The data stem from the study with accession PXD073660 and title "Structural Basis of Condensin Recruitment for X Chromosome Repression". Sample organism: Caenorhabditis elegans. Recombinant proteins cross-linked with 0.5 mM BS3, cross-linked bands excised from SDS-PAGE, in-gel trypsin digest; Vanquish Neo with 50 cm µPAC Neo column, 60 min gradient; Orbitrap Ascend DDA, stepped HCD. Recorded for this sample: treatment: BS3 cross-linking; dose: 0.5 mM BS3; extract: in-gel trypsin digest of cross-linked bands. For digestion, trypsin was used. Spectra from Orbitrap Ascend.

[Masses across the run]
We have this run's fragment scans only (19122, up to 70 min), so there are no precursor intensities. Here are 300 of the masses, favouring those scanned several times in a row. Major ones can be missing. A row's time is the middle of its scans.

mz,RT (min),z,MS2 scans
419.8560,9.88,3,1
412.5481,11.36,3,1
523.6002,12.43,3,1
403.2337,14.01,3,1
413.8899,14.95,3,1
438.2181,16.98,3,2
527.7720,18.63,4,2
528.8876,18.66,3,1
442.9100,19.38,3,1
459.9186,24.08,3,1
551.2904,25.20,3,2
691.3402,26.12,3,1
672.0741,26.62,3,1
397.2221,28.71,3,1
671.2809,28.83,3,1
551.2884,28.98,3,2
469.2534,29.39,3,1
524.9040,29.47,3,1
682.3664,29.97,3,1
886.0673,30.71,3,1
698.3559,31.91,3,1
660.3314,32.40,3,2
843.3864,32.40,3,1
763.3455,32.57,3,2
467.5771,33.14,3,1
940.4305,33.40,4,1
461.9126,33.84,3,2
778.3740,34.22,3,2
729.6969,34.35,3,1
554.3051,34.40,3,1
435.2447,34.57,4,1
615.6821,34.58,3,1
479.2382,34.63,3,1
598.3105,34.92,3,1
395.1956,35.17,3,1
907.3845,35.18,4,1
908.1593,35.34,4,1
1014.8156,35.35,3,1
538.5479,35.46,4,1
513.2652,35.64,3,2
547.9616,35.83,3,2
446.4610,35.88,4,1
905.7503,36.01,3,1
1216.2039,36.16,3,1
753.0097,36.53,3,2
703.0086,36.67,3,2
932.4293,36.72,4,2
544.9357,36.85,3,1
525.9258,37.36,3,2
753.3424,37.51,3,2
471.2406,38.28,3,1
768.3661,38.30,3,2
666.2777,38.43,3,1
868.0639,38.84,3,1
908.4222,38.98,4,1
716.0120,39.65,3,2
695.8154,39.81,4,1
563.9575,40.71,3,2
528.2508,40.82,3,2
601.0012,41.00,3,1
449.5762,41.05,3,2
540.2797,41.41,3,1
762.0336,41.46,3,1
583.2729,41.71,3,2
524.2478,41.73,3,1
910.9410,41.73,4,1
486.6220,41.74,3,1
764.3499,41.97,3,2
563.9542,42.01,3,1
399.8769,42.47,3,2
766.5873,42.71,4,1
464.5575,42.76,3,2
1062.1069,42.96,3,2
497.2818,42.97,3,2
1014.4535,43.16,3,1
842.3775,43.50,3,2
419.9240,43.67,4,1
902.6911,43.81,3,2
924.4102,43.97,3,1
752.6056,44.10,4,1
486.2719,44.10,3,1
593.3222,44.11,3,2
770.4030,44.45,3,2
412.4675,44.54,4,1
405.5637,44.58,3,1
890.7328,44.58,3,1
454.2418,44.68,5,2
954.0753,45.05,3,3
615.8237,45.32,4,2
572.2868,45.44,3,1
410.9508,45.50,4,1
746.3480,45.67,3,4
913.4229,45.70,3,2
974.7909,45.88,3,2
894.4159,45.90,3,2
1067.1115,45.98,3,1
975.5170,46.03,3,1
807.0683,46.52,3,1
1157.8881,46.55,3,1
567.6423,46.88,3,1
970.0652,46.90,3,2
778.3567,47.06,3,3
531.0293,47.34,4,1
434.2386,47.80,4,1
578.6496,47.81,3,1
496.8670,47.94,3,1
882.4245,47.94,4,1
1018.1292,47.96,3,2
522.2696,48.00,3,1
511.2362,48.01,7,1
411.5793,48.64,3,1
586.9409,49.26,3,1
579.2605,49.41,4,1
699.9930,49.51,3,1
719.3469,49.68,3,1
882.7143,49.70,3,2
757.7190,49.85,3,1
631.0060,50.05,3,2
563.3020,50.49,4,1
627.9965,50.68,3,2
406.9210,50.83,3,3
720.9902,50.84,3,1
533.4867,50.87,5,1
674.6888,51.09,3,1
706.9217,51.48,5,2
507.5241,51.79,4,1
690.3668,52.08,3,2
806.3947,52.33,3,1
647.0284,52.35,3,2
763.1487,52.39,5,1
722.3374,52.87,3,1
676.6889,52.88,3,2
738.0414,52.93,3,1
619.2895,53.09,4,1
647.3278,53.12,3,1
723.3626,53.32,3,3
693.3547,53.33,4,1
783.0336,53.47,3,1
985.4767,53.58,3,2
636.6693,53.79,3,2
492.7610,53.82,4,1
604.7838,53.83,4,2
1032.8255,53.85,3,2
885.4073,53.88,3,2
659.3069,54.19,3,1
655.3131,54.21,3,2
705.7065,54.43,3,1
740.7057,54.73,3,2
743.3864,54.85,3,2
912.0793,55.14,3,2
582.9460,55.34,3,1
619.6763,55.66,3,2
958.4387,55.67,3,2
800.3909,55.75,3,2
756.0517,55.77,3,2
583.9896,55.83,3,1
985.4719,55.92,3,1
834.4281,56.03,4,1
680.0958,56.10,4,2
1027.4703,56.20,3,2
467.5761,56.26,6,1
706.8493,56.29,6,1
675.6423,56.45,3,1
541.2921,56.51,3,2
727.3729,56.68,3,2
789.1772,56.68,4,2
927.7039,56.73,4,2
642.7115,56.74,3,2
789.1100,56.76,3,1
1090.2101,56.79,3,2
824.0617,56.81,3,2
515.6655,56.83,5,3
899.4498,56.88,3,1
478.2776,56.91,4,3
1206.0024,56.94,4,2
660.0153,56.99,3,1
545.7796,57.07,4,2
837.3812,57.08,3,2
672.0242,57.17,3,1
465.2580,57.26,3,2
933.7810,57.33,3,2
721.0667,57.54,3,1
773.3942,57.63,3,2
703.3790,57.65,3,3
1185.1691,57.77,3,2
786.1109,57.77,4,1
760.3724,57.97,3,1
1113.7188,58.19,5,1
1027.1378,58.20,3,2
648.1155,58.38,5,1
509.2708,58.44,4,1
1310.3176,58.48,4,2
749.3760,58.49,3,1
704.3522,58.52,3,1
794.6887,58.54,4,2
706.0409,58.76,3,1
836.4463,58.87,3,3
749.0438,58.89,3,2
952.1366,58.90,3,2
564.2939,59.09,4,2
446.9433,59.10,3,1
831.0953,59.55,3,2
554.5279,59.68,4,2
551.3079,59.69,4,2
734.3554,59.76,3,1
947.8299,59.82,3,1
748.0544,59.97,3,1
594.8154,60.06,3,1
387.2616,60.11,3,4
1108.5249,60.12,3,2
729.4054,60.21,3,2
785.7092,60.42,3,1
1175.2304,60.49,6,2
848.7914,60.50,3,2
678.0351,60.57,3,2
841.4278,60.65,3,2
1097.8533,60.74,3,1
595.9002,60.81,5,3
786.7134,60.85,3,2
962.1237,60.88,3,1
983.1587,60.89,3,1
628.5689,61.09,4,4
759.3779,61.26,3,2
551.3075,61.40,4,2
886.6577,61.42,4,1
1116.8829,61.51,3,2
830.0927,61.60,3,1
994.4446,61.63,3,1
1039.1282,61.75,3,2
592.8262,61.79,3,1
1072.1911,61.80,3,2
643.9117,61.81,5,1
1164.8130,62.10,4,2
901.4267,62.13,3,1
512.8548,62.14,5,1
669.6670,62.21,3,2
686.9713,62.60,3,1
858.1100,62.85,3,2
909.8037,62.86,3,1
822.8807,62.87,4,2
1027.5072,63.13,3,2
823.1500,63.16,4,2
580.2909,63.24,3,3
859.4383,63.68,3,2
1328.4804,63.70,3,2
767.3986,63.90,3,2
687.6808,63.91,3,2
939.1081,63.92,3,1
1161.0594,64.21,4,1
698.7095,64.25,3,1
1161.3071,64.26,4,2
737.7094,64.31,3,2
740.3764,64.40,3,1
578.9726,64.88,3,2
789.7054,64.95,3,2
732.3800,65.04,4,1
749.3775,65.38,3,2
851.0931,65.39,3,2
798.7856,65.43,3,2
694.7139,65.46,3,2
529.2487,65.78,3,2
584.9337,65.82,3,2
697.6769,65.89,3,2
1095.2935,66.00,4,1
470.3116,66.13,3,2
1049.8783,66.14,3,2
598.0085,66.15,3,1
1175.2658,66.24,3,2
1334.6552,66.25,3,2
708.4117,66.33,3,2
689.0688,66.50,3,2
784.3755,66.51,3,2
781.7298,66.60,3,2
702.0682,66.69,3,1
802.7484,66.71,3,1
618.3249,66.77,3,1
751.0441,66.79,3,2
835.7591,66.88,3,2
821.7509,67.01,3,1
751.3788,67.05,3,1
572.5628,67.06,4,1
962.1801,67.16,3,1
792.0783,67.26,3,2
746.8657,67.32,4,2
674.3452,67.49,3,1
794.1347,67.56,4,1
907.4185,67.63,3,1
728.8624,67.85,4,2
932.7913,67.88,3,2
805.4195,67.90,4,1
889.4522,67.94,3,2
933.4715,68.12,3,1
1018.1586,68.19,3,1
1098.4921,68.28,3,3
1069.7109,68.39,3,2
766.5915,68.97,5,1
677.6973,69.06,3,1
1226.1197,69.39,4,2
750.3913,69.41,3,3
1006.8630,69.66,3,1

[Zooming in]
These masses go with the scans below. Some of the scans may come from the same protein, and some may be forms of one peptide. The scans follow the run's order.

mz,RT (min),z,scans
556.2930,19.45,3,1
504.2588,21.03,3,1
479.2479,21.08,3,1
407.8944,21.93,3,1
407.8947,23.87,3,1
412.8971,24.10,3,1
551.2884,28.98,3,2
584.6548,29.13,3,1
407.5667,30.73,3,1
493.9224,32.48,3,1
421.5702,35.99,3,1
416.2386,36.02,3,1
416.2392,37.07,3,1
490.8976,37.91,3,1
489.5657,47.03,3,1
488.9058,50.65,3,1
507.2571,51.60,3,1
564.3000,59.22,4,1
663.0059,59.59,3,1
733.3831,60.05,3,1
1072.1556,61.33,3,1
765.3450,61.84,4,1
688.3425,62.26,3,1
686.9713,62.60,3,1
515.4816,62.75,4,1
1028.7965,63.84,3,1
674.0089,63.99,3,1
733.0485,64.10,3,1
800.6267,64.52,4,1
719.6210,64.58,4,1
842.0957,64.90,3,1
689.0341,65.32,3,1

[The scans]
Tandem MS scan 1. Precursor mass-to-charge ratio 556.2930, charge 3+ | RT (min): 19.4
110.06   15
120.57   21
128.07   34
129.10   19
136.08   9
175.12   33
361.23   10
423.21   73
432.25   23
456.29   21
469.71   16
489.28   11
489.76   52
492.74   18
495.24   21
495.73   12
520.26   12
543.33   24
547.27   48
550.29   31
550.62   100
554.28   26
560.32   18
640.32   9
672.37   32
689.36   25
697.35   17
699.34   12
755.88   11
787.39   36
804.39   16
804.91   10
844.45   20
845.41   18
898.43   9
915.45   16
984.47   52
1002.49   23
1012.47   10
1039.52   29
Assignment: RLLAH[Carbamidomethyl]TNDEATNVR
ID confidence: likely
Explained peaks:
175.12 → y1 +R
489.28 → y4 +TNV
560.32 → y5 +A
689.36 → y6 +E
804.39 → y7 +D
699.34 → y12 2+
755.88 → y13 2+ +L
432.25 → b7 2+
489.76 → b8 2+ +D
554.28 → b9 2+ +E
640.32 → b11 2+ +AT
697.35 → b12 2+ +N
550.29 → precursor-H2O 3+
550.62 → precursor-NH3 3+

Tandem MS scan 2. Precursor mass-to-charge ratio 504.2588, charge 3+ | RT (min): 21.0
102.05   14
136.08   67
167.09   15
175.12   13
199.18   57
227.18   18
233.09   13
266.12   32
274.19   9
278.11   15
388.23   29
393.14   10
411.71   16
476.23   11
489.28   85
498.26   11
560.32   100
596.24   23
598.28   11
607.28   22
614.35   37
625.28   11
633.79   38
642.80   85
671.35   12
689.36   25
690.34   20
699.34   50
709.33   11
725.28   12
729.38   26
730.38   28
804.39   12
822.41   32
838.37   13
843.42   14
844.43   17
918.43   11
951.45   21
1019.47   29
Assignment: LLAH[Carbamidomethyl]TNDEATNVR
ID confidence: very likely
Explained peaks:
175.12 → y1 +R
274.19 → y2 +V
388.23 → y3 +N
489.28 → y4 +T
560.32 → y5 +A
689.36 → y6 +E
804.39 → y7 +D
918.43 → y8 +N
1019.47 → y9 +T
607.28 → y10 2+ +H[Carbamidomethyl]
642.80 → y11 2+ +A
699.34 → y12 2+ +L
227.18 → b2 +LL
822.41 → b7
411.71 → b7 2+
951.45 → b8 +E
476.23 → b8 2+
671.35 → y6-H2O
598.28 → y10-H2O 2+
633.79 → y11-H2O 2+
690.34 → y12-H2O 2+
199.18 → a2
498.26 → precursor-H2O 3+
266.12 → internal-AH[Carbamidomethyl]
102.05 → immonium E

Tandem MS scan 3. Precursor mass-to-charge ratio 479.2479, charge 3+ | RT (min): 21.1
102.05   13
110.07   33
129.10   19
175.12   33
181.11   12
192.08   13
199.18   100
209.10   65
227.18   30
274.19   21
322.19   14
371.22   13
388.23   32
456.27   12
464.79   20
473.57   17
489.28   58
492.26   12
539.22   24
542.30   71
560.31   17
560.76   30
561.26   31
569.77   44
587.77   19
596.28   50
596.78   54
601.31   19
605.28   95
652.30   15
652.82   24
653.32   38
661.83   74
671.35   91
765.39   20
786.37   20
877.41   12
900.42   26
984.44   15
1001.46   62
Against scan 2, this peptide measures about 75.03 Da lighter. Shared peaks include that scan's b2, y1, y2, y3, y4 and y5. Shifted by that mass, divided by the ion's charge: scan 2's y10 2+ to 569.77, y11 2+ to 605.28, y12 2+ to 661.83.
Assignment: LLAHTNDE[Dehydrated]ATNVR
ID confidence: very likely
Explained peaks:
175.12 → y1 +R
274.19 → y2 +V
388.23 → y3 +N
489.28 → y4 +T
560.31 → y5 +A
671.35 → y6 +E[Dehydrated]
786.37 → y7 +D
900.42 → y8 +N
1001.46 → y9 +T
569.77 → y10 2+ +H
605.28 → y11 2+ +A
661.83 → y12 2+ +L
227.18 → b2 +LL
765.39 → b7
542.30 → y5-H2O
984.44 → y9-NH3
560.76 → y10-H2O 2+
561.26 → y10-NH3 2+
596.28 → y11-H2O 2+
596.78 → y11-NH3 2+
652.82 → y12-H2O 2+
199.18 → a2
473.57 → precursor-NH3 3+
181.11 → internal-AH-CO
209.10 → internal-AH
322.19 → internal-LAH
110.07 → immonium H
653.32 → y12-H2O 2+ M+1

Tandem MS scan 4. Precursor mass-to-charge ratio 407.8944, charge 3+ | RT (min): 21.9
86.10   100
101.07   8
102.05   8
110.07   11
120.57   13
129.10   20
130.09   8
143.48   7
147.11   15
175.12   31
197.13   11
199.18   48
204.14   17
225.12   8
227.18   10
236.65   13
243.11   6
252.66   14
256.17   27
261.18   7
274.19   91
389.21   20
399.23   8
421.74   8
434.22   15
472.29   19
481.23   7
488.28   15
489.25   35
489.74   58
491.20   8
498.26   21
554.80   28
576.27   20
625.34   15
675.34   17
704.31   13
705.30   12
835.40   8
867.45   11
Assignment: LLQNQHVN[Deamidated]VR
ID confidence: near certain
Explained peaks:
175.12 → y1 +R
274.19 → y2 +V
389.21 → y3 +N[Deamidated]
488.28 → y4 +V
625.34 → y5 +H
867.45 → y7 +NQ
434.22 → y7 2+
498.26 → y8 2+ +Q
554.80 → y9 2+ +L
227.18 → b2 +LL
489.74 → y8-NH3 2+
199.18 → a2
243.11 → internal-QN
86.10 → immonium L/I
101.07 → immonium Q
110.07 → immonium H

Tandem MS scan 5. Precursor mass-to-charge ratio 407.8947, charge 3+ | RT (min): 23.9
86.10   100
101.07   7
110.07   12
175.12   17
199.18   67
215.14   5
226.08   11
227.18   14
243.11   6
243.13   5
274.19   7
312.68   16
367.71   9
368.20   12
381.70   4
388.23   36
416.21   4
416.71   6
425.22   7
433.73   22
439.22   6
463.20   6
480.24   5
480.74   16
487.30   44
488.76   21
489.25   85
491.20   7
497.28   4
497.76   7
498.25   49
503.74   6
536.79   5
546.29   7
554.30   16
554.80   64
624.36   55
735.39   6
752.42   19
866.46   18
Same precursor as scan 4, but 2 min later. A modification may sit on another residue here, which would move the fragments between the two sites. Recurring here: that scan's b2, y1, y2, y8 2+ and y9 2+.
Assignment: LLQ[Deamidated]NQHVNVR
ID confidence: near certain
Explained peaks:
175.12 → y1 +R
274.19 → y2 +V
388.23 → y3 +N
487.30 → y4 +V
624.36 → y5 +H
312.68 → y5 2+
752.42 → y6 +Q
866.46 → y7 +N
433.73 → y7 2+
498.25 → y8 2+ +Q[Deamidated]
554.80 → y9 2+ +L
227.18 → b2 +LL
425.22 → y7-NH3 2+
546.29 → y9-NH3 2+
199.18 → a2
215.14 → internal-LQ[Deamidated]-CO
243.11 → internal-NQ
243.13 → internal-LQ[Deamidated]
86.10 → immonium L/I
101.07 → immonium Q
110.07 → immonium H

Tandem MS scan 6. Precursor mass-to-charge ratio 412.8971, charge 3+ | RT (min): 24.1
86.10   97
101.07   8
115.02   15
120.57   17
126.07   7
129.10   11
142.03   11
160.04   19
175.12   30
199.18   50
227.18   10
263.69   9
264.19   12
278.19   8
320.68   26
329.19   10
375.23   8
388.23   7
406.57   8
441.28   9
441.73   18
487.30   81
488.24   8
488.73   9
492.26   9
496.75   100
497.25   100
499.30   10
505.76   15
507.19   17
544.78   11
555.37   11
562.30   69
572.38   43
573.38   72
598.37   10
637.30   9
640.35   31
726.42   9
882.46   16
Against scan 5, this peptide measures about 15.01 Da heavier. Shared peaks include that scan's b2, y1, y3 and y4. Shifted by that mass, divided by the ion's charge: scan 5's y8 2+ to 505.76, y9 2+ to 562.30.
Assignment: LLQNQH[Oxidation]VNVR
ID confidence: very likely
Explained peaks:
175.12 → y1 +R
388.23 → y3 +NV
487.30 → y4 +V
640.35 → y5 +H[Oxidation]
320.68 → y5 2+
882.46 → y7 +NQ
441.73 → y7 2+
505.76 → y8 2+ +Q
562.30 → y9 2+ +L
227.18 → b2 +LL
497.25 → y8-NH3 2+
199.18 → a2
86.10 → immonium L/I
101.07 → immonium Q

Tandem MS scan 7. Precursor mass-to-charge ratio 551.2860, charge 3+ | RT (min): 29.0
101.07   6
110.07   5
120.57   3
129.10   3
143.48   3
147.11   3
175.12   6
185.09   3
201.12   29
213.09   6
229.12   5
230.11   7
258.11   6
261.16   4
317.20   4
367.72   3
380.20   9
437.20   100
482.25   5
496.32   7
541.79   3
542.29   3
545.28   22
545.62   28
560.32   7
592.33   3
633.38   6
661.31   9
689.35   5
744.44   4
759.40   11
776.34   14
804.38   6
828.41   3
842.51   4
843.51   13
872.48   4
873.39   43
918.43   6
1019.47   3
Against scan 2, this peptide measures about 141.08 Da heavier. Shared peaks include that scan's y1, y5, y6, y7, y8 and y9. Shifted by that mass, divided by the ion's charge: scan 2's b7 2+ to 482.25 (b8 2+ here).
Assignment: [Acetyl]-RLLAHTNDEATNVR
ID confidence: likely
Explained peaks:
175.12 → y1 +R
560.32 → y5
689.35 → y6 +E
804.38 → y7 +D
918.43 → y8 +N
1019.47 → y9 +T
496.32 → b4
633.38 → b5 +H
317.20 → b5 2+
367.72 → b6 2+ +T
482.25 → b8 2+ +ND
545.28 → precursor-H2O 3+
545.62 → precursor-NH3 3+
110.07 → immonium H

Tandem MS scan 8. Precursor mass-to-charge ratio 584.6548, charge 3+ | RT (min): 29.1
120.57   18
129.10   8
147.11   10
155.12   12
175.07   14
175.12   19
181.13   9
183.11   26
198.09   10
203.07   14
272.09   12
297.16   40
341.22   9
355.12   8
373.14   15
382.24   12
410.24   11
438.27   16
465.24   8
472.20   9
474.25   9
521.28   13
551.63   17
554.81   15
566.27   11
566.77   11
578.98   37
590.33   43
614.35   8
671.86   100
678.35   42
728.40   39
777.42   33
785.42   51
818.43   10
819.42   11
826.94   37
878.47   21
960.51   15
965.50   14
Assignment: none found

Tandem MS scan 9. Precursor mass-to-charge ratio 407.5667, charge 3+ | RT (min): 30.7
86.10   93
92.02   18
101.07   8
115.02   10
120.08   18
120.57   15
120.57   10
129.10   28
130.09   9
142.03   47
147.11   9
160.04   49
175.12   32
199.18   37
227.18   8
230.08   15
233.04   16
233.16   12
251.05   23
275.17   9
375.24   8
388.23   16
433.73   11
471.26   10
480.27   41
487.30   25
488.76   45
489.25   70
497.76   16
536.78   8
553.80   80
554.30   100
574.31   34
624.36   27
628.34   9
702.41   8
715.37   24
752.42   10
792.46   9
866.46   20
Compared with scan 4, the neutral mass is about 0.98 Da lighter. Recurring here: that scan's b2 and y1. Shifted by that mass, divided by the ion's charge: scan 4's y3 to 388.23, y4 to 487.30, y5 to 624.36, y7 to 866.46, y7 2+ to 433.73.
Assignment: LLQNQHVNVR
ID confidence: near certain
Explained peaks:
175.12 → y1 +R
388.23 → y3 +NV
487.30 → y4 +V
624.36 → y5 +H
752.42 → y6 +Q
866.46 → y7 +N
433.73 → y7 2+
497.76 → y8 2+ +Q
554.30 → y9 2+ +L
227.18 → b2 +LL
489.25 → y8-NH3 2+
199.18 → a2
86.10 → immonium L/I
101.07 → immonium Q

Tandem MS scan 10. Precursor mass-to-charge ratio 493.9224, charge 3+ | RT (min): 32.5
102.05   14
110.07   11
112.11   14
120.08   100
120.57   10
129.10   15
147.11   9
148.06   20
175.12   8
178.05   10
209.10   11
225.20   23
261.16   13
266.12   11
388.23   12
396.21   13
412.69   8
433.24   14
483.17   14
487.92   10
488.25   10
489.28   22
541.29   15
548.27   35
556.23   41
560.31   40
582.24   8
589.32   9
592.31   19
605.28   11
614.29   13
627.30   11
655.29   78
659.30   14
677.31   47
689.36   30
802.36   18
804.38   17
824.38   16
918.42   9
Compared with scan 2, this peptide measures about 31.01 Da lighter. Shared peaks include scan 2's y1, y3, y4, y5, y6, y7 and y8. Shifted by that mass, divided by the ion's charge: that scan's b7 2+ to 396.21.
Assignment: [Delta:H(2)C(2)]-LLAHTNDEATNVR
ID confidence: likely
Explained peaks:
175.12 → y1 +R
388.23 → y3 +NV
489.28 → y4 +T
560.31 → y5 +A
689.36 → y6 +E
804.38 → y7 +D
918.42 → y8 +N
614.29 → y11 2+ +AHT
396.21 → b7 2+
605.28 → y11-H2O 2+
112.11 → a1
225.20 → a2
487.92 → precursor-H2O 3+
488.25 → precursor-NH3 3+
102.05 → immonium E
110.07 → immonium H

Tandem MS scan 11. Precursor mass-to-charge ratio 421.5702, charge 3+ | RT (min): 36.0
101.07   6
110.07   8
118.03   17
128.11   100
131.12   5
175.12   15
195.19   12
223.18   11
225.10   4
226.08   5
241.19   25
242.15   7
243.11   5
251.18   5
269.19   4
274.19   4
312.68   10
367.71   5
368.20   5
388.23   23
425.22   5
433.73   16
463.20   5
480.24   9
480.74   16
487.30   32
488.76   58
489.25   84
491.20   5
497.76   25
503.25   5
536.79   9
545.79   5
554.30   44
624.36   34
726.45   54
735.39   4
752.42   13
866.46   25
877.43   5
Relative to scan 9, this peptide measures about 42.01 Da heavier. The peaks in common include scan 9's y3, y4, y5, y6, y7, y7 2+, y8 2+ and y9 2+. Moved by the same mass: that scan's b2 to 269.19.
Assignment: [Acetyl]-LLQNQHVNVR
ID confidence: likely
Explained peaks:
175.12 → y1 +R
274.19 → y2 +V
388.23 → y3 +N
487.30 → y4 +V
624.36 → y5 +H
312.68 → y5 2+
752.42 → y6 +Q
866.46 → y7 +N
433.73 → y7 2+
497.76 → y8 2+ +Q
554.30 → y9 2+ +L
269.19 → b2 +[Acetyl]-LL
735.39 → y6-NH3
368.20 → y6-NH3 2+
425.22 → y7-NH3 2+
489.25 → y8-NH3 2+
545.79 → y9-NH3 2+
251.18 → b2-H2O
128.11 → a1
241.19 → a2
242.15 → internal-LQ
243.11 → internal-QN
101.07 → immonium Q
110.07 → immonium H

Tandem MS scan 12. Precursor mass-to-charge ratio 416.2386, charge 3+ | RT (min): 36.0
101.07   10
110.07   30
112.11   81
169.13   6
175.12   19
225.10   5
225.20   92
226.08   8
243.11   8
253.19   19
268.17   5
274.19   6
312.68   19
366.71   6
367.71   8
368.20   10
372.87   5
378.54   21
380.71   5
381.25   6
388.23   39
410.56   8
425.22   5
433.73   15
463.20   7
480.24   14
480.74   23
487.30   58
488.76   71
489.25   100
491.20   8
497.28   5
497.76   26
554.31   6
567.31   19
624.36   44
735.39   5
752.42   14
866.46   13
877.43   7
Relative to scan 9, this peptide measures about 26.02 Da heavier. The peaks in common include scan 9's y3, y4, y5, y6, y7, y7 2+, y8 2+ and y9 2+. Shifted by that mass: scan 9's b2 to 253.19.
Assignment: [Delta:H(2)C(2)]-LLQNQHVNVR
ID confidence: likely
Explained peaks:
175.12 → y1 +R
274.19 → y2 +V
388.23 → y3 +N
487.30 → y4 +V
624.36 → y5 +H
312.68 → y5 2+
752.42 → y6 +Q
866.46 → y7 +N
433.73 → y7 2+
497.76 → y8 2+ +Q
554.31 → y9 2+ +L
253.19 → b2 +[Delta:H(2)C(2)]-LL
381.25 → b3 +Q
380.71 → b6 2+ +NQH
735.39 → y6-NH3
368.20 → y6-NH3 2+
425.22 → y7-NH3 2+
489.25 → y8-NH3 2+
112.11 → a1
225.20 → a2
410.56 → precursor-NH3 3+
243.11 → internal-QN
101.07 → immonium Q
110.07 → immonium H

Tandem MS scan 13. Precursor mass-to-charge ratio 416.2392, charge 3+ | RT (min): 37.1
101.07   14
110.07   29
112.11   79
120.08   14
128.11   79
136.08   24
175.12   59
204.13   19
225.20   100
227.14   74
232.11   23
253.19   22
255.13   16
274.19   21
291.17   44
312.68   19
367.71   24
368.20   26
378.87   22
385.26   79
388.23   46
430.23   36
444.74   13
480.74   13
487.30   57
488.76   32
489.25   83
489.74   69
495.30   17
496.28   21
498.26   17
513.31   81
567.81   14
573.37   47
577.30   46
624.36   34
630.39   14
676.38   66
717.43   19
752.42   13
Compared with scan 9, the neutral mass is about 26.02 Da heavier. The peaks in common include scan 9's y1, y3, y4, y5 and y6. Shifted by that mass: scan 9's b2 to 253.19.
Assignment: [Delta:H(2)C(2)]-LLQNQHVNVR
ID confidence: very likely
Explained peaks:
175.12 → y1 +R
274.19 → y2 +V
388.23 → y3 +N
487.30 → y4 +V
624.36 → y5 +H
312.68 → y5 2+
752.42 → y6 +Q
253.19 → b2 +[Delta:H(2)C(2)]-LL
368.20 → y6-NH3 2+
489.25 → y8-NH3 2+
112.11 → a1
225.20 → a2
101.07 → immonium Q
110.07 → immonium H

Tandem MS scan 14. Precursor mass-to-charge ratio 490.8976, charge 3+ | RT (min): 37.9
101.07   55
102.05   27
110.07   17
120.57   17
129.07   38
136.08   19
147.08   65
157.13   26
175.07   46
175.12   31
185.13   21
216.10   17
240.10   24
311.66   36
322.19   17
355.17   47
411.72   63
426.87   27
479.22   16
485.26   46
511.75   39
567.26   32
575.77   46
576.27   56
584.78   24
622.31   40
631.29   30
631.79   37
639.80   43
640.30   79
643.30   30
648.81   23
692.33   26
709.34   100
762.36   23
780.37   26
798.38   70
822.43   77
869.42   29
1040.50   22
Assignment: SSQQW[Dioxidation]ISHYFR
ID confidence: very likely
Explained peaks:
175.12 → y1 +R
322.19 → y2 +F
485.26 → y3 +Y
622.31 → y4 +H
311.66 → y4 2+
709.34 → y5 +S
355.17 → y5 2+
822.43 → y6 +I
411.72 → y6 2+
1040.50 → y7 +W[Dioxidation]
584.78 → y8 2+ +Q
648.81 → y9 2+ +Q
692.33 → y10 2+ +S
175.07 → b2 +SS
511.75 → y7-H2O 2+
575.77 → y8-H2O 2+
576.27 → y8-NH3 2+
639.80 → y9-H2O 2+
640.30 → y9-NH3 2+
147.08 → a2
216.10 → internal-SQ
101.07 → immonium Q
110.07 → immonium H
136.08 → immonium Y

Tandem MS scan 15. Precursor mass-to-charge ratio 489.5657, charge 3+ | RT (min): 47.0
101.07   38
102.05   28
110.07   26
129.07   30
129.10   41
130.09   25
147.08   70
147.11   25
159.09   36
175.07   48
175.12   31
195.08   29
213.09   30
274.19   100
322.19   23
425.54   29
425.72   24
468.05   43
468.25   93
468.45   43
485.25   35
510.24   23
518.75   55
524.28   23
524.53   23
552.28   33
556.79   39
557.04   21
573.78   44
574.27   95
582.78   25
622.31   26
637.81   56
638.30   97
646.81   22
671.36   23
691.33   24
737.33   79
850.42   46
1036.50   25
Relative to scan 14, the neutral mass is about 4.00 Da lighter. Recurring here: that scan's b2, y1, y2, y3 and y4. Shifted by that mass, divided by the ion's charge: that scan's y7 to 1036.50, y8 2+ to 582.78, y9 2+ to 646.81.
Assignment: SSQQWIS[Formyl]HYFR
ID confidence: very likely
Explained peaks:
175.12 → y1 +R
322.19 → y2 +F
485.25 → y3 +Y
622.31 → y4 +H
737.33 → y5 +S[Formyl]
850.42 → y6 +I
425.72 → y6 2+
1036.50 → y7 +W
518.75 → y7 2+
582.78 → y8 2+ +Q
646.81 → y9 2+ +Q
175.07 → b2 +SS
510.24 → y7-NH3 2+
573.78 → y8-H2O 2+
574.27 → y8-NH3 2+
637.81 → y9-H2O 2+
638.30 → y9-NH3 2+
147.08 → a2
101.07 → immonium Q
110.07 → immonium H
159.09 → immonium W

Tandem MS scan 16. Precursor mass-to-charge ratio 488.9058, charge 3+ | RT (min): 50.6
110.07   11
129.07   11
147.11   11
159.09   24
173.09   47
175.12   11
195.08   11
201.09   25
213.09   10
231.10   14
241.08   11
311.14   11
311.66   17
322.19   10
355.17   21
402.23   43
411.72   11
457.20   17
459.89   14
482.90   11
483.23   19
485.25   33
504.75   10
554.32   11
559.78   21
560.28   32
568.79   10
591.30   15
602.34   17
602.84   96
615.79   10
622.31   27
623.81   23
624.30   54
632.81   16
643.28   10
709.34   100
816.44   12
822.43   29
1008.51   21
Against scan 15, the neutral mass is about 1.98 Da lighter. The peaks in common include scan 15's y1, y2, y3 and y4.
Assignment: [Delta:H(2)C(2)]-SSQQWISHYFR
ID confidence: very likely
Explained peaks:
175.12 → y1 +R
322.19 → y2 +F
485.25 → y3 +Y
622.31 → y4 +H
311.66 → y4 2+
709.34 → y5 +S
355.17 → y5 2+
822.43 → y6 +I
411.72 → y6 2+
1008.51 → y7 +W
504.75 → y7 2+
568.79 → y8 2+ +Q
632.81 → y9 2+ +Q
201.09 → b2 +[Delta:H(2)C(2)]-SS
457.20 → b4 +QQ
643.28 → b5 +W
559.78 → y8-H2O 2+
560.28 → y8-NH3 2+
623.81 → y9-H2O 2+
624.30 → y9-NH3 2+
311.14 → b3-H2O
173.09 → a2
482.90 → precursor-H2O 3+
483.23 → precursor-NH3 3+
110.07 → immonium H
159.09 → immonium W

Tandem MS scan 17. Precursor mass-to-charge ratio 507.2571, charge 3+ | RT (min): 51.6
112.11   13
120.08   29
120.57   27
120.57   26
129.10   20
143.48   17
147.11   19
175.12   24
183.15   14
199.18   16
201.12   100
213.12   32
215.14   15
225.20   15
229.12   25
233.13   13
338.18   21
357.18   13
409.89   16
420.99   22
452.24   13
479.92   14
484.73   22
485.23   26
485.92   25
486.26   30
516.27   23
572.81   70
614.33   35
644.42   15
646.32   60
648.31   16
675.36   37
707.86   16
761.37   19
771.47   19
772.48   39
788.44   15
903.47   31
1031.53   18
Assignment: DLM[Oxidation]LQDITHVYR
ID confidence: near certain
Explained peaks:
175.12 → y1 +R
338.18 → y2 +Y
675.36 → y5 +THV
788.44 → y6 +I
903.47 → y7 +D
452.24 → y7 2+
1031.53 → y8 +Q
516.27 → y8 2+
572.81 → y9 2+ +L
646.32 → y10 2+ +M[Oxidation]
229.12 → b2 +DL
614.33 → y10-CH4SO 2+
201.12 → a2
485.92 → precursor-CH4SO 3+
215.14 → internal-IT
357.18 → internal-LQD
486.26 → precursor-CH4SO 3+ M+1

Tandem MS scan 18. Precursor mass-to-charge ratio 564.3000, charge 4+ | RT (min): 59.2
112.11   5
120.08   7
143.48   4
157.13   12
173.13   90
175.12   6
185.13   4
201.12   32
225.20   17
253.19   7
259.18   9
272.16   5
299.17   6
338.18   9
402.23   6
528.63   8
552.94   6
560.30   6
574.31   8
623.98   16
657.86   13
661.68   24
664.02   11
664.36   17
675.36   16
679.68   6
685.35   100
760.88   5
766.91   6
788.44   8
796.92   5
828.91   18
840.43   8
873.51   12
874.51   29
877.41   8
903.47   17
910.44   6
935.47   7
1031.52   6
Relative to scan 17, the neutral mass is about 734.42 Da heavier. Recurring here: scan 17's y1, y2, y5, y6, y7 and y8.
Assignment: SLAINVHDLM[Oxidation]LQDITHVYR
ID confidence: very likely
Explained peaks:
175.12 → y1 +R
338.18 → y2 +Y
574.31 → y4 +HV
675.36 → y5 +T
788.44 → y6 +I
903.47 → y7 +D
1031.52 → y8 +Q
828.91 → y13 2+
552.94 → y13 3+
935.47 → y15 2+ +NV
623.98 → y15 3+
661.68 → y16 3+ +I
685.35 → y17 3+ +A
201.12 → b2 +SL
272.16 → b3 +A
796.92 → y13-CH4SO 2+
173.13 → a2
157.13 → internal-LA-CO
185.13 → internal-LA
299.17 → internal-AIN

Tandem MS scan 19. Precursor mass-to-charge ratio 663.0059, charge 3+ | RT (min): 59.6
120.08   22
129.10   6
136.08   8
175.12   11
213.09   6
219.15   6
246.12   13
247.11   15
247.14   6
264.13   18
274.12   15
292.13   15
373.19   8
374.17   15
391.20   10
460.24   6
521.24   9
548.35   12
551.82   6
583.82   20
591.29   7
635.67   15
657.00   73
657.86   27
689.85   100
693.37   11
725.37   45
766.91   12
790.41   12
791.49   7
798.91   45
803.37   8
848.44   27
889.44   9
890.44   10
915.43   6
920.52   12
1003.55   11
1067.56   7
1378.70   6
Assignment: QYVFAPDVM[Oxidation]EKDFLLR
ID confidence: near certain
Explained peaks:
175.12 → y1 +R
548.35 → y4 +FLL
920.52 → y7 +EKD
1067.56 → y8 +M[Oxidation]
583.82 → y9 2+ +V
1378.70 → y11 +PD
689.85 → y11 2+
725.37 → y12 2+ +A
798.91 → y13 2+ +F
848.44 → y14 2+ +V
292.13 → b2 +QY
391.20 → b3 +V
551.82 → y9-CH4SO 2+
657.86 → y11-CH4SO 2+
693.37 → y12-CH4SO 2+
766.91 → y13-CH4SO 2+
274.12 → b2-H2O
373.19 → b3-H2O
374.17 → b3-NH3
521.24 → b4-NH3
591.29 → b5-H2O
803.37 → b7-H2O
264.13 → a2
657.00 → precursor-H2O 3+
213.09 → internal-PD
219.15 → internal-VF-CO
247.14 → internal-VF
120.08 → immonium F
136.08 → immonium Y

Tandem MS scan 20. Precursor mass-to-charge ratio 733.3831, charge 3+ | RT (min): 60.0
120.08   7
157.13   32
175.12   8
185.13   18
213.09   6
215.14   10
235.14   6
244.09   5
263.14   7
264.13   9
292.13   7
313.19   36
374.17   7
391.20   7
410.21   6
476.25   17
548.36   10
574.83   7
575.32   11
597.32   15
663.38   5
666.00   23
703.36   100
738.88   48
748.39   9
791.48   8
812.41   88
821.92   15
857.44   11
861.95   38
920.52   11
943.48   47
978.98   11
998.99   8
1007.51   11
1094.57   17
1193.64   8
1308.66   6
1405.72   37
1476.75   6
Assignment: none found

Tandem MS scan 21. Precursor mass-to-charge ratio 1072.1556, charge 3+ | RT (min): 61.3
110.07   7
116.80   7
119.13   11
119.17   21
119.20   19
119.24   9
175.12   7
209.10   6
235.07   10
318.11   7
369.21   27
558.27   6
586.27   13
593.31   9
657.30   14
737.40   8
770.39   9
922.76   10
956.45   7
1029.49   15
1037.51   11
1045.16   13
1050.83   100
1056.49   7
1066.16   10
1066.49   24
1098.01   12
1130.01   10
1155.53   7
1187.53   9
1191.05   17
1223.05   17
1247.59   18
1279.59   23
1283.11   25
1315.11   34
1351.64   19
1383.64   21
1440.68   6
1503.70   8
Assignment: M[Oxidation]STLHALADM[Oxidation]FSSSYLSQSLC[Carbamidomethyl]DTFASRR
ID confidence: very likely
Explained peaks:
175.12 → y1 +R
737.40 → y6
369.21 → y6 2+
1056.49 → y18 2+
1130.01 → y19 2+ +M[Oxidation]
1187.53 → y20 2+ +D
1223.05 → y21 2+ +A
1279.59 → y22 2+ +L
1315.11 → y23 2+ +A
1383.64 → y24 2+ +H
235.07 → b2 +M[Oxidation]S
586.27 → b5 +TLH
657.30 → b6 +A
770.39 → b7 +L
956.45 → b9 +AD
1098.01 → y19-CH4SO 2+
1155.53 → y20-CH4SO 2+
1191.05 → y21-CH4SO 2+
1247.59 → y22-CH4SO 2+
1283.11 → y23-CH4SO 2+
1351.64 → y24-CH4SO 2+
318.11 → b3-H2O
593.31 → b6-CH4SO
558.27 → a5
1050.83 → precursor-CH4SO 3+
1066.16 → precursor-H2O 3+
1066.49 → precursor-NH3 3+
209.10 → internal-HA
110.07 → immonium H

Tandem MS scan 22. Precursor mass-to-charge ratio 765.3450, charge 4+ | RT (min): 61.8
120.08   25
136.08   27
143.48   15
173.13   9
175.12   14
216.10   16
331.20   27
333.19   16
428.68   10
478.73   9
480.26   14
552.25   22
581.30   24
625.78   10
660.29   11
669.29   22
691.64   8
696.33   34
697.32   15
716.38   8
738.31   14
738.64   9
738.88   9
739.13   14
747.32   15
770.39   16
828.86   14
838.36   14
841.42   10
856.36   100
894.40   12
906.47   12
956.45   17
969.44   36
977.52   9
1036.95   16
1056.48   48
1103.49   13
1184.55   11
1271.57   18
Compared with scan 21, this peptide measures about 156.09 Da lighter. The peaks in common include that scan's b7, b9 and y1. Shifted by that mass: that scan's y6 to 581.30 (y5 here).
Assignment: M[Oxidation]STLHALADM[Oxidation]FSSSYLSQSLC[Carbamidomethyl]DTFASR
ID confidence: near certain
Explained peaks:
175.12 → y1 +R
333.19 → y3 +AS
480.26 → y4 +F
581.30 → y5 +T
696.33 → y6 +D
856.36 → y7 +C[Carbamidomethyl]
428.68 → y7 2+
969.44 → y8 +L
1056.48 → y9 +S
1184.55 → y10 +Q
1271.57 → y11 +S
770.39 → b7
841.42 → b8 +A
956.45 → b9 +D
478.73 → b9 2+
1103.49 → b10 +M[Oxidation]
552.25 → b10 2+
625.78 → b11 2+ +F
669.29 → b12 2+ +S
894.40 → b16 2+
838.36 → y7-H2O
660.29 → b12-H2O 2+
747.32 → b14-H2O 2+
828.86 → b15-H2O 2+
1036.95 → b19-NH3 2+
216.10 → internal-SQ
120.08 → immonium F
136.08 → immonium Y

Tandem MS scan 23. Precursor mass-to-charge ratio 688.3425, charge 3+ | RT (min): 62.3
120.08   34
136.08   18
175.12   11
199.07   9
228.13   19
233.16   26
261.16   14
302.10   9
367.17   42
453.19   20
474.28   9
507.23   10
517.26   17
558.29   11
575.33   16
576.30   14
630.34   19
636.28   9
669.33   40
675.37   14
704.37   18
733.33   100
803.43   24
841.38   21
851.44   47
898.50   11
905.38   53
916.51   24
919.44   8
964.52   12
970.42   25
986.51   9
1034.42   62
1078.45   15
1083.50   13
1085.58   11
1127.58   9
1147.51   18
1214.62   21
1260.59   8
Assignment: FLDTVVQLLED[Carbamidomethyl]PENM[Oxidation]AR
ID confidence: very likely
Explained peaks:
175.12 → y1 +R
507.23 → y4 +NM[Oxidation]A
636.28 → y5 +E
733.33 → y6 +P
367.17 → y6 2+
905.38 → y7 +D[Carbamidomethyl]
453.19 → y7 2+
1034.42 → y8 +E
1147.51 → y9 +L
1260.59 → y10 +L
261.16 → b2 +FL
576.30 → b5 +DTV
675.37 → b6 +V
803.43 → b7 +Q
916.51 → b8 +L
669.33 → y6-CH4SO
841.38 → y7-CH4SO
970.42 → y8-CH4SO
1083.50 → y9-CH4SO
558.29 → b5-H2O
898.50 → b8-H2O
233.16 → a2
228.13 → internal-VQ
302.10 → internal-ED[Carbamidomethyl]
120.08 → immonium F

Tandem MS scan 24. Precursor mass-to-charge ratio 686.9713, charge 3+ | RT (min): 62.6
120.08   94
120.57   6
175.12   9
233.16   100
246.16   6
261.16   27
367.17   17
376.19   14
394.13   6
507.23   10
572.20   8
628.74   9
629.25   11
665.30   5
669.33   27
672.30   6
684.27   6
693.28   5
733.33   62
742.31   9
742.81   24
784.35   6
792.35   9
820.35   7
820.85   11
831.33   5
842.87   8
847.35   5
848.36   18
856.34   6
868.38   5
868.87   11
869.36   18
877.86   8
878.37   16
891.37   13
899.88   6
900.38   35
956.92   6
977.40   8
Against scan 23, this peptide measures about 4.11 Da lighter. The peaks in common include scan 23's b2, y1, y4, y6 and y6 2+.
Assignment: FLDTVVQLLEDPENM[Oxidation]AR and an iron(III) ion in place of three protons (+52.911 Da), position not fixed by the fragments
ID confidence: very likely
Explained peaks:
175.12 → y1 +R
246.16 → y2 +A
507.23 → y4 +NM[Oxidation]
733.33 → y6 +PE
367.17 → y6 2+
848.36 → y7 +D
572.20 → y9 2+ +LE[Cation:Fe]
628.74 → y10 2+ +L
742.31 → y12 2+ +VQ
899.88 → y15 2+ +DTV
261.16 → b2 +FL
376.19 → b3 +D
669.33 → y6-CH4SO
784.35 → y7-CH4SO
831.33 → y7-NH3
233.16 → a2
120.08 → immonium F
629.25 → y10 2+ M+1

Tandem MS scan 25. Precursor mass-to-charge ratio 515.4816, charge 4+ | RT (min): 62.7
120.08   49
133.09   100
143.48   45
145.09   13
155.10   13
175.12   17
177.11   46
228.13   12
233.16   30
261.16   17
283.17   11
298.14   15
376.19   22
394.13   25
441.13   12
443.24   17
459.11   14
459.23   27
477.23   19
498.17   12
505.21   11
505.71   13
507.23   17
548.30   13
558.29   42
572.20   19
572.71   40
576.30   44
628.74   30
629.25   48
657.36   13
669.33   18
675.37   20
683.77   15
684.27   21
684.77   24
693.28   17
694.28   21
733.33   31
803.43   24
Same neutral mass as scan 24, in a different charge state and at about the same time. Recurring here: scan 24's b2, b3, y1, y4, y6, y9 2+ and y10 2+.
Assignment: FLDTVVQLLEDPENM[Oxidation]AR + an iron(III) ion in place of three protons (+52.911 Da) (site open)
ID confidence: very likely
Explained peaks:
175.12 → y1 +R
507.23 → y4 +NM[Oxidation]A
733.33 → y6 +PE
572.20 → y9 2+ +LE[Cation:Fe]D
628.74 → y10 2+ +L
261.16 → b2 +FL
376.19 → b3 +D
477.23 → b4 +T
576.30 → b5 +V
675.37 → b6 +V
803.43 → b7 +Q
443.24 → y4-CH4SO
669.33 → y6-CH4SO
683.77 → y11-H2O 2+
684.27 → y11-NH3 2+
459.23 → b4-H2O
558.29 → b5-H2O
657.36 → b6-H2O
233.16 → a2
228.13 → internal-VQ
120.08 → immonium F
684.77 → y11-NH3 2+ M+1

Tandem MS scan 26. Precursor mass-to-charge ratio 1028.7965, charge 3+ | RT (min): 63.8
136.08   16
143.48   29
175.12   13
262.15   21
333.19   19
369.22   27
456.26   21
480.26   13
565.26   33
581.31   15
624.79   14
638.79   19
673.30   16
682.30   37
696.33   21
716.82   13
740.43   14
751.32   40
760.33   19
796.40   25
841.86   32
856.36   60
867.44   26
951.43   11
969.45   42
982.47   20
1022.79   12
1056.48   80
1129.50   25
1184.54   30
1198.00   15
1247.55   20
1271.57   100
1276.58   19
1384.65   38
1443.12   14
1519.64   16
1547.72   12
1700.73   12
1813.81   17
Assignment: unidentified

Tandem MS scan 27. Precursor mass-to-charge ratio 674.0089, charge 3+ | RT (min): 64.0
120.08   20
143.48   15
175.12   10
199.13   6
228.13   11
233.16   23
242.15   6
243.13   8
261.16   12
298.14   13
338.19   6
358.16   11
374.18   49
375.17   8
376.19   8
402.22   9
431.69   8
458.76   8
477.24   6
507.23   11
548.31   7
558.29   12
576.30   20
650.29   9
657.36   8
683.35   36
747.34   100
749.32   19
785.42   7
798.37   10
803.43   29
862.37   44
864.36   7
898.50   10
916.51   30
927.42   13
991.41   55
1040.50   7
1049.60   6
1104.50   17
Relative to scan 23, this peptide measures about 43.00 Da lighter. Shared peaks include scan 23's b2, b5, b7, b8, y1 and y4. Shifted by that mass, divided by the ion's charge: scan 23's y7 to 862.37, y7 2+ to 431.69, y8 to 991.41, y9 to 1104.50.
Assignment: FLDTVVQLLEDPE[Methyl]NM[Oxidation]AR
ID confidence: very likely
Explained peaks:
175.12 → y1 +R
507.23 → y4 +NM[Oxidation]A
650.29 → y5 +E[Methyl]
747.34 → y6 +P
374.18 → y6 2+
862.37 → y7 +D
431.69 → y7 2+
991.41 → y8 +E
1104.50 → y9 +L
261.16 → b2 +FL
376.19 → b3 +D
477.24 → b4 +T
576.30 → b5 +V
803.43 → b7 +VQ
916.51 → b8 +L
683.35 → y6-CH4SO
798.37 → y7-CH4SO
927.42 → y8-CH4SO
1040.50 → y9-CH4SO
558.29 → b5-H2O
657.36 → b6-H2O
785.42 → b7-H2O
898.50 → b8-H2O
233.16 → a2
548.31 → a5
228.13 → internal-VQ
242.15 → internal-QL
243.13 → internal-LE
358.16 → internal-LED
120.08 → immonium F

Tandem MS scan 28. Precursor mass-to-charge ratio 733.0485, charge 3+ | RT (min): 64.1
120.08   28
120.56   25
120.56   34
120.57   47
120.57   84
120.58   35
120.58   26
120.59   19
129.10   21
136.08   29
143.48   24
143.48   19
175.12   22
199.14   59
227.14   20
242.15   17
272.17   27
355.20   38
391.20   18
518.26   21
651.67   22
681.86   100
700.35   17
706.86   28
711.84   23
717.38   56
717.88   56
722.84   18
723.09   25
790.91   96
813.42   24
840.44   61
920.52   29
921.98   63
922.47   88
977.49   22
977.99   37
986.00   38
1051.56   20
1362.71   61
Assignment: [Acetyl]-AIQYVFAPDVMEKDFLLR
ID confidence: likely
Explained peaks:
175.12 → y1 +R
920.52 → y7
1051.56 → y8 +M
1362.71 → y11 +PDV
681.86 → y11 2+
717.38 → y12 2+ +A
790.91 → y13 2+ +F
840.44 → y14 2+ +V
921.98 → y15 2+ +Y
986.00 → y16 2+ +Q
227.14 → b2 +[Acetyl]-AI
355.20 → b3 +Q
518.26 → b4 +Y
977.49 → y16-NH3 2+
199.14 → a2
242.15 → internal-IQ
391.20 → internal-QYV
120.08 → immonium F
136.08 → immonium Y
717.88 → y12 2+ M+1
922.47 → y15 2+ M+1
977.99 → y16-NH3 2+ M+1

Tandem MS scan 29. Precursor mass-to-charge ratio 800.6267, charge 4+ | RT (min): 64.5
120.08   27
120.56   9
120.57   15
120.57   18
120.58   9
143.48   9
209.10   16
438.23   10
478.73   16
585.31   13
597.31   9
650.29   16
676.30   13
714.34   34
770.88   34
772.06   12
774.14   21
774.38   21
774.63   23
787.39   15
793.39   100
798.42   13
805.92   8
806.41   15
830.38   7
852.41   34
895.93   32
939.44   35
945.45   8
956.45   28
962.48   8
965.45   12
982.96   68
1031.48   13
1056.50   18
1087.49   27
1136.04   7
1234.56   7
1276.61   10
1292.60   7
Assignment: M[Oxidation]STLHALADMFSSSYLSQSLC[Carbamidomethyl]DTFASRR with an M+1 precursor
ID confidence: very likely
Explained peaks:
714.34 → y12 2+
770.88 → y13 2+ +L
852.41 → y14 2+ +Y
895.93 → y15 2+ +S
939.44 → y16 2+ +S
982.96 → y17 2+ +S
1056.50 → y18 2+ +F
956.45 → b9
478.73 → b9 2+
1087.49 → b10 +M
1234.56 → b11 +F
209.10 → internal-HA
120.08 → immonium F

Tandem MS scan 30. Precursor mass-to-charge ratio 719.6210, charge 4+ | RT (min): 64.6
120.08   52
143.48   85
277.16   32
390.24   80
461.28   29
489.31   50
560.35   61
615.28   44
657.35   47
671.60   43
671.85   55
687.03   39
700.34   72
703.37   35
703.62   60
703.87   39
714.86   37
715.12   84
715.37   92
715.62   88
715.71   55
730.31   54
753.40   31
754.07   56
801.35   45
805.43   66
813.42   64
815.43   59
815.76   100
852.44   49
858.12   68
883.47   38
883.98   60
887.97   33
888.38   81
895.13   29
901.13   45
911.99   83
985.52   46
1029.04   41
Assignment: SSQQWISHYFRILKVLSADYGM[Oxidation]TK with an M+1 precursor
ID confidence: very likely
Explained peaks:
615.28 → y5
730.31 → y6 +D
801.35 → y7 +A
888.38 → y8 +S
753.40 → y19 3+
815.43 → y20 3+ +W
858.12 → y21 3+ +Q
887.97 → b14 2+
754.07 → b19 3+
985.52 → b16-NH3 2+
1029.04 → b17-NH3 2+
703.37 → precursor-CH4SO 4+
714.86 → precursor-H2O 4+
715.12 → precursor-NH3 4+
120.08 → immonium F
703.62 → precursor-CH4SO 4+ M+1
703.87 → precursor-CH4SO 4+ M+2
715.37 → precursor-NH3 4+ M+1
715.62 → precursor-NH3 4+ M+2
815.76 → y20 3+ M+1

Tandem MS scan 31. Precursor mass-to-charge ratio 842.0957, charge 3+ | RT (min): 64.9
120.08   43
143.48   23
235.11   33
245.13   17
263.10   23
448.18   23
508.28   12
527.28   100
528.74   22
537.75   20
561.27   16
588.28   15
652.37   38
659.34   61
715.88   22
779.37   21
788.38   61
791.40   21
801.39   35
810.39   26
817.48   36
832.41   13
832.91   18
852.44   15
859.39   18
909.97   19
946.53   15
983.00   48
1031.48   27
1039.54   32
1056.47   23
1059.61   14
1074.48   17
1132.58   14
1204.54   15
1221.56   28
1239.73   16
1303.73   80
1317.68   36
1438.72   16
Assignment: SHSYLEAANTFPFIEPLVTLM[Oxidation]K
ID confidence: very likely
Explained peaks:
508.28 → y4
817.48 → y7 +PLV
946.53 → y8 +E
1059.61 → y9 +I
1303.73 → y11 +PF
652.37 → y11 2+
588.28 → b5
859.39 → b8 +EAA
1074.48 → b10 +NT
537.75 → b10 2+
1221.56 → b11 +F
1239.73 → y11-CH4SO
1056.47 → b10-H2O
528.74 → b10-H2O 2+
1204.54 → b11-NH3
120.08 → immonium F

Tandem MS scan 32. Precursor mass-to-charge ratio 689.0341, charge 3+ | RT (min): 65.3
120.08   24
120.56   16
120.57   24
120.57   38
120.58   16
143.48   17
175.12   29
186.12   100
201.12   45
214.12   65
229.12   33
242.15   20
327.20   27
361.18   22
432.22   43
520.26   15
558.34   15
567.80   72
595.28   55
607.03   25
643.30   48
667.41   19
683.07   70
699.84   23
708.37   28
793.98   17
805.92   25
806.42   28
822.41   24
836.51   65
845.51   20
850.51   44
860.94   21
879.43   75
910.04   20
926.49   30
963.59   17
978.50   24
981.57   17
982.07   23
Assignment: NVLQLVIC[Trioxidation]RVGNLYAGER
ID confidence: very likely
Explained peaks:
175.12 → y1 +R
361.18 → y3 +GE
432.22 → y4 +A
595.28 → y5 +Y
708.37 → y6 +L
822.41 → y7 +N
879.43 → y8 +G
978.50 → y9 +V
567.80 → y10 2+ +R
643.30 → y11 2+ +C[Trioxidation]
699.84 → y12 2+ +I
805.92 → y14 2+ +LV
926.49 → y16 2+ +LQ
214.12 → b2 +NV
327.20 → b3 +L
667.41 → b6 +QLV
860.94 → y15-H2O 2+
186.12 → a2
242.15 → internal-LQ
520.26 → internal-VIC[Trioxidation]R
806.42 → y14 2+ M+1

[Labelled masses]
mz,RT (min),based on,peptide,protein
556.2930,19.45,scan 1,RLLAH[Carbamidomethyl]TNDEATNVR (uncertain),"dpy-28, if the peptide is right"
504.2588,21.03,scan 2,LLAH[Carbamidomethyl]TNDEATNVR,dpy-28
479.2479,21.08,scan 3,LLAHTNDE[Dehydrated]ATNVR,dpy-28
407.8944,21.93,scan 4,LLQNQHVN[Deamidated]VR,dpy-28
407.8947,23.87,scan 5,LLQ[Deamidated]NQHVNVR,dpy-28
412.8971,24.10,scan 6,LLQNQH[Oxidation]VNVR,dpy-28
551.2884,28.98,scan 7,[Acetyl]-RLLAHTNDEATNVR (uncertain),"dpy-28, if the peptide is right"
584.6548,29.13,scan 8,unassigned,-
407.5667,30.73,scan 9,LLQNQHVNVR,dpy-28
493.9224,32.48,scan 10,[Delta:H(2)C(2)]-LLAHTNDEATNVR (uncertain),"dpy-28, if the peptide is right"
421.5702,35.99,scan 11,[Acetyl]-LLQNQHVNVR (uncertain),"dpy-28, if the peptide is right"
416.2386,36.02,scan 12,[Delta:H(2)C(2)]-LLQNQHVNVR (uncertain),"dpy-28, if the peptide is right"
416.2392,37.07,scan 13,[Delta:H(2)C(2)]-LLQNQHVNVR,dpy-28
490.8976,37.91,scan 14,SSQQW[Dioxidation]ISHYFR,dpy-28
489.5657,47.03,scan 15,SSQQWIS[Formyl]HYFR,dpy-28
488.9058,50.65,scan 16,[Delta:H(2)C(2)]-SSQQWISHYFR,dpy-28
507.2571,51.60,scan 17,DLM[Oxidation]LQDITHVYR,dpy-28
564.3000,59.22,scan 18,SLAINVHDLM[Oxidation]LQDITHVYR,dpy-28
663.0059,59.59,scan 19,QYVFAPDVM[Oxidation]EKDFLLR,dpy-28
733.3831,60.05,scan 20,unassigned,-
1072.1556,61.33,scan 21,M[Oxidation]STLHALADM[Oxidation]FSSSYLSQSLC[Carbamidomethyl]DTFASRR,dpy-28
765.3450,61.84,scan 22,M[Oxidation]STLHALADM[Oxidation]FSSSYLSQSLC[Carbamidomethyl]DTFASR,dpy-28
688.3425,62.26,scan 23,FLDTVVQLLED[Carbamidomethyl]PENM[Oxidation]AR,dpy-28
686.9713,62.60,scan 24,"FLDTVVQLLEDPENM[Oxidation]AR, carrying an iron(III) ion in place of three protons (+52.911 Da) at an undetermined site",dpy-28
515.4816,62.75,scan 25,"FLDTVVQLLEDPENM[Oxidation]AR and an iron(III) ion in place of three protons (+52.911 Da), position not fixed by the fragments",dpy-28
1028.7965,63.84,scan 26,unassigned,-
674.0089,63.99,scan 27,FLDTVVQLLEDPE[Methyl]NM[Oxidation]AR,dpy-28
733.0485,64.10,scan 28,[Acetyl]-AIQYVFAPDVMEKDFLLR (uncertain),"dpy-28, if the peptide is right"
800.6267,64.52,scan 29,M[Oxidation]STLHALADMFSSSYLSQSLC[Carbamidomethyl]DTFASRR with an M+1 precursor,dpy-28
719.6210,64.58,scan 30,SSQQWISHYFRILKVLSADYGM[Oxidation]TK with an M+1 precursor,dpy-28
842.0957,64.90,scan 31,SHSYLEAANTFPFIEPLVTLM[Oxidation]K,dpy-28
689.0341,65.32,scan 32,NVLQLVIC[Trioxidation]RVGNLYAGER,dpy-28

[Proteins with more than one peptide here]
- Scans 2, 3, 4, 5, 6, 9, 13, 14, 15, 16, 17, 18, 19, 21, 22, 23, 24, 25, 27, 29, 30, 31 and 32: 12 peptides of Condensin complex subunit 1 (dpy-28, Q9U2M1). These scans cover residues 232-288, 299-320, 335-352, 367-423 and 433-445 of its 1499 residues. Scans 1, 7, 10, 11, 12 and 28 may belong here too.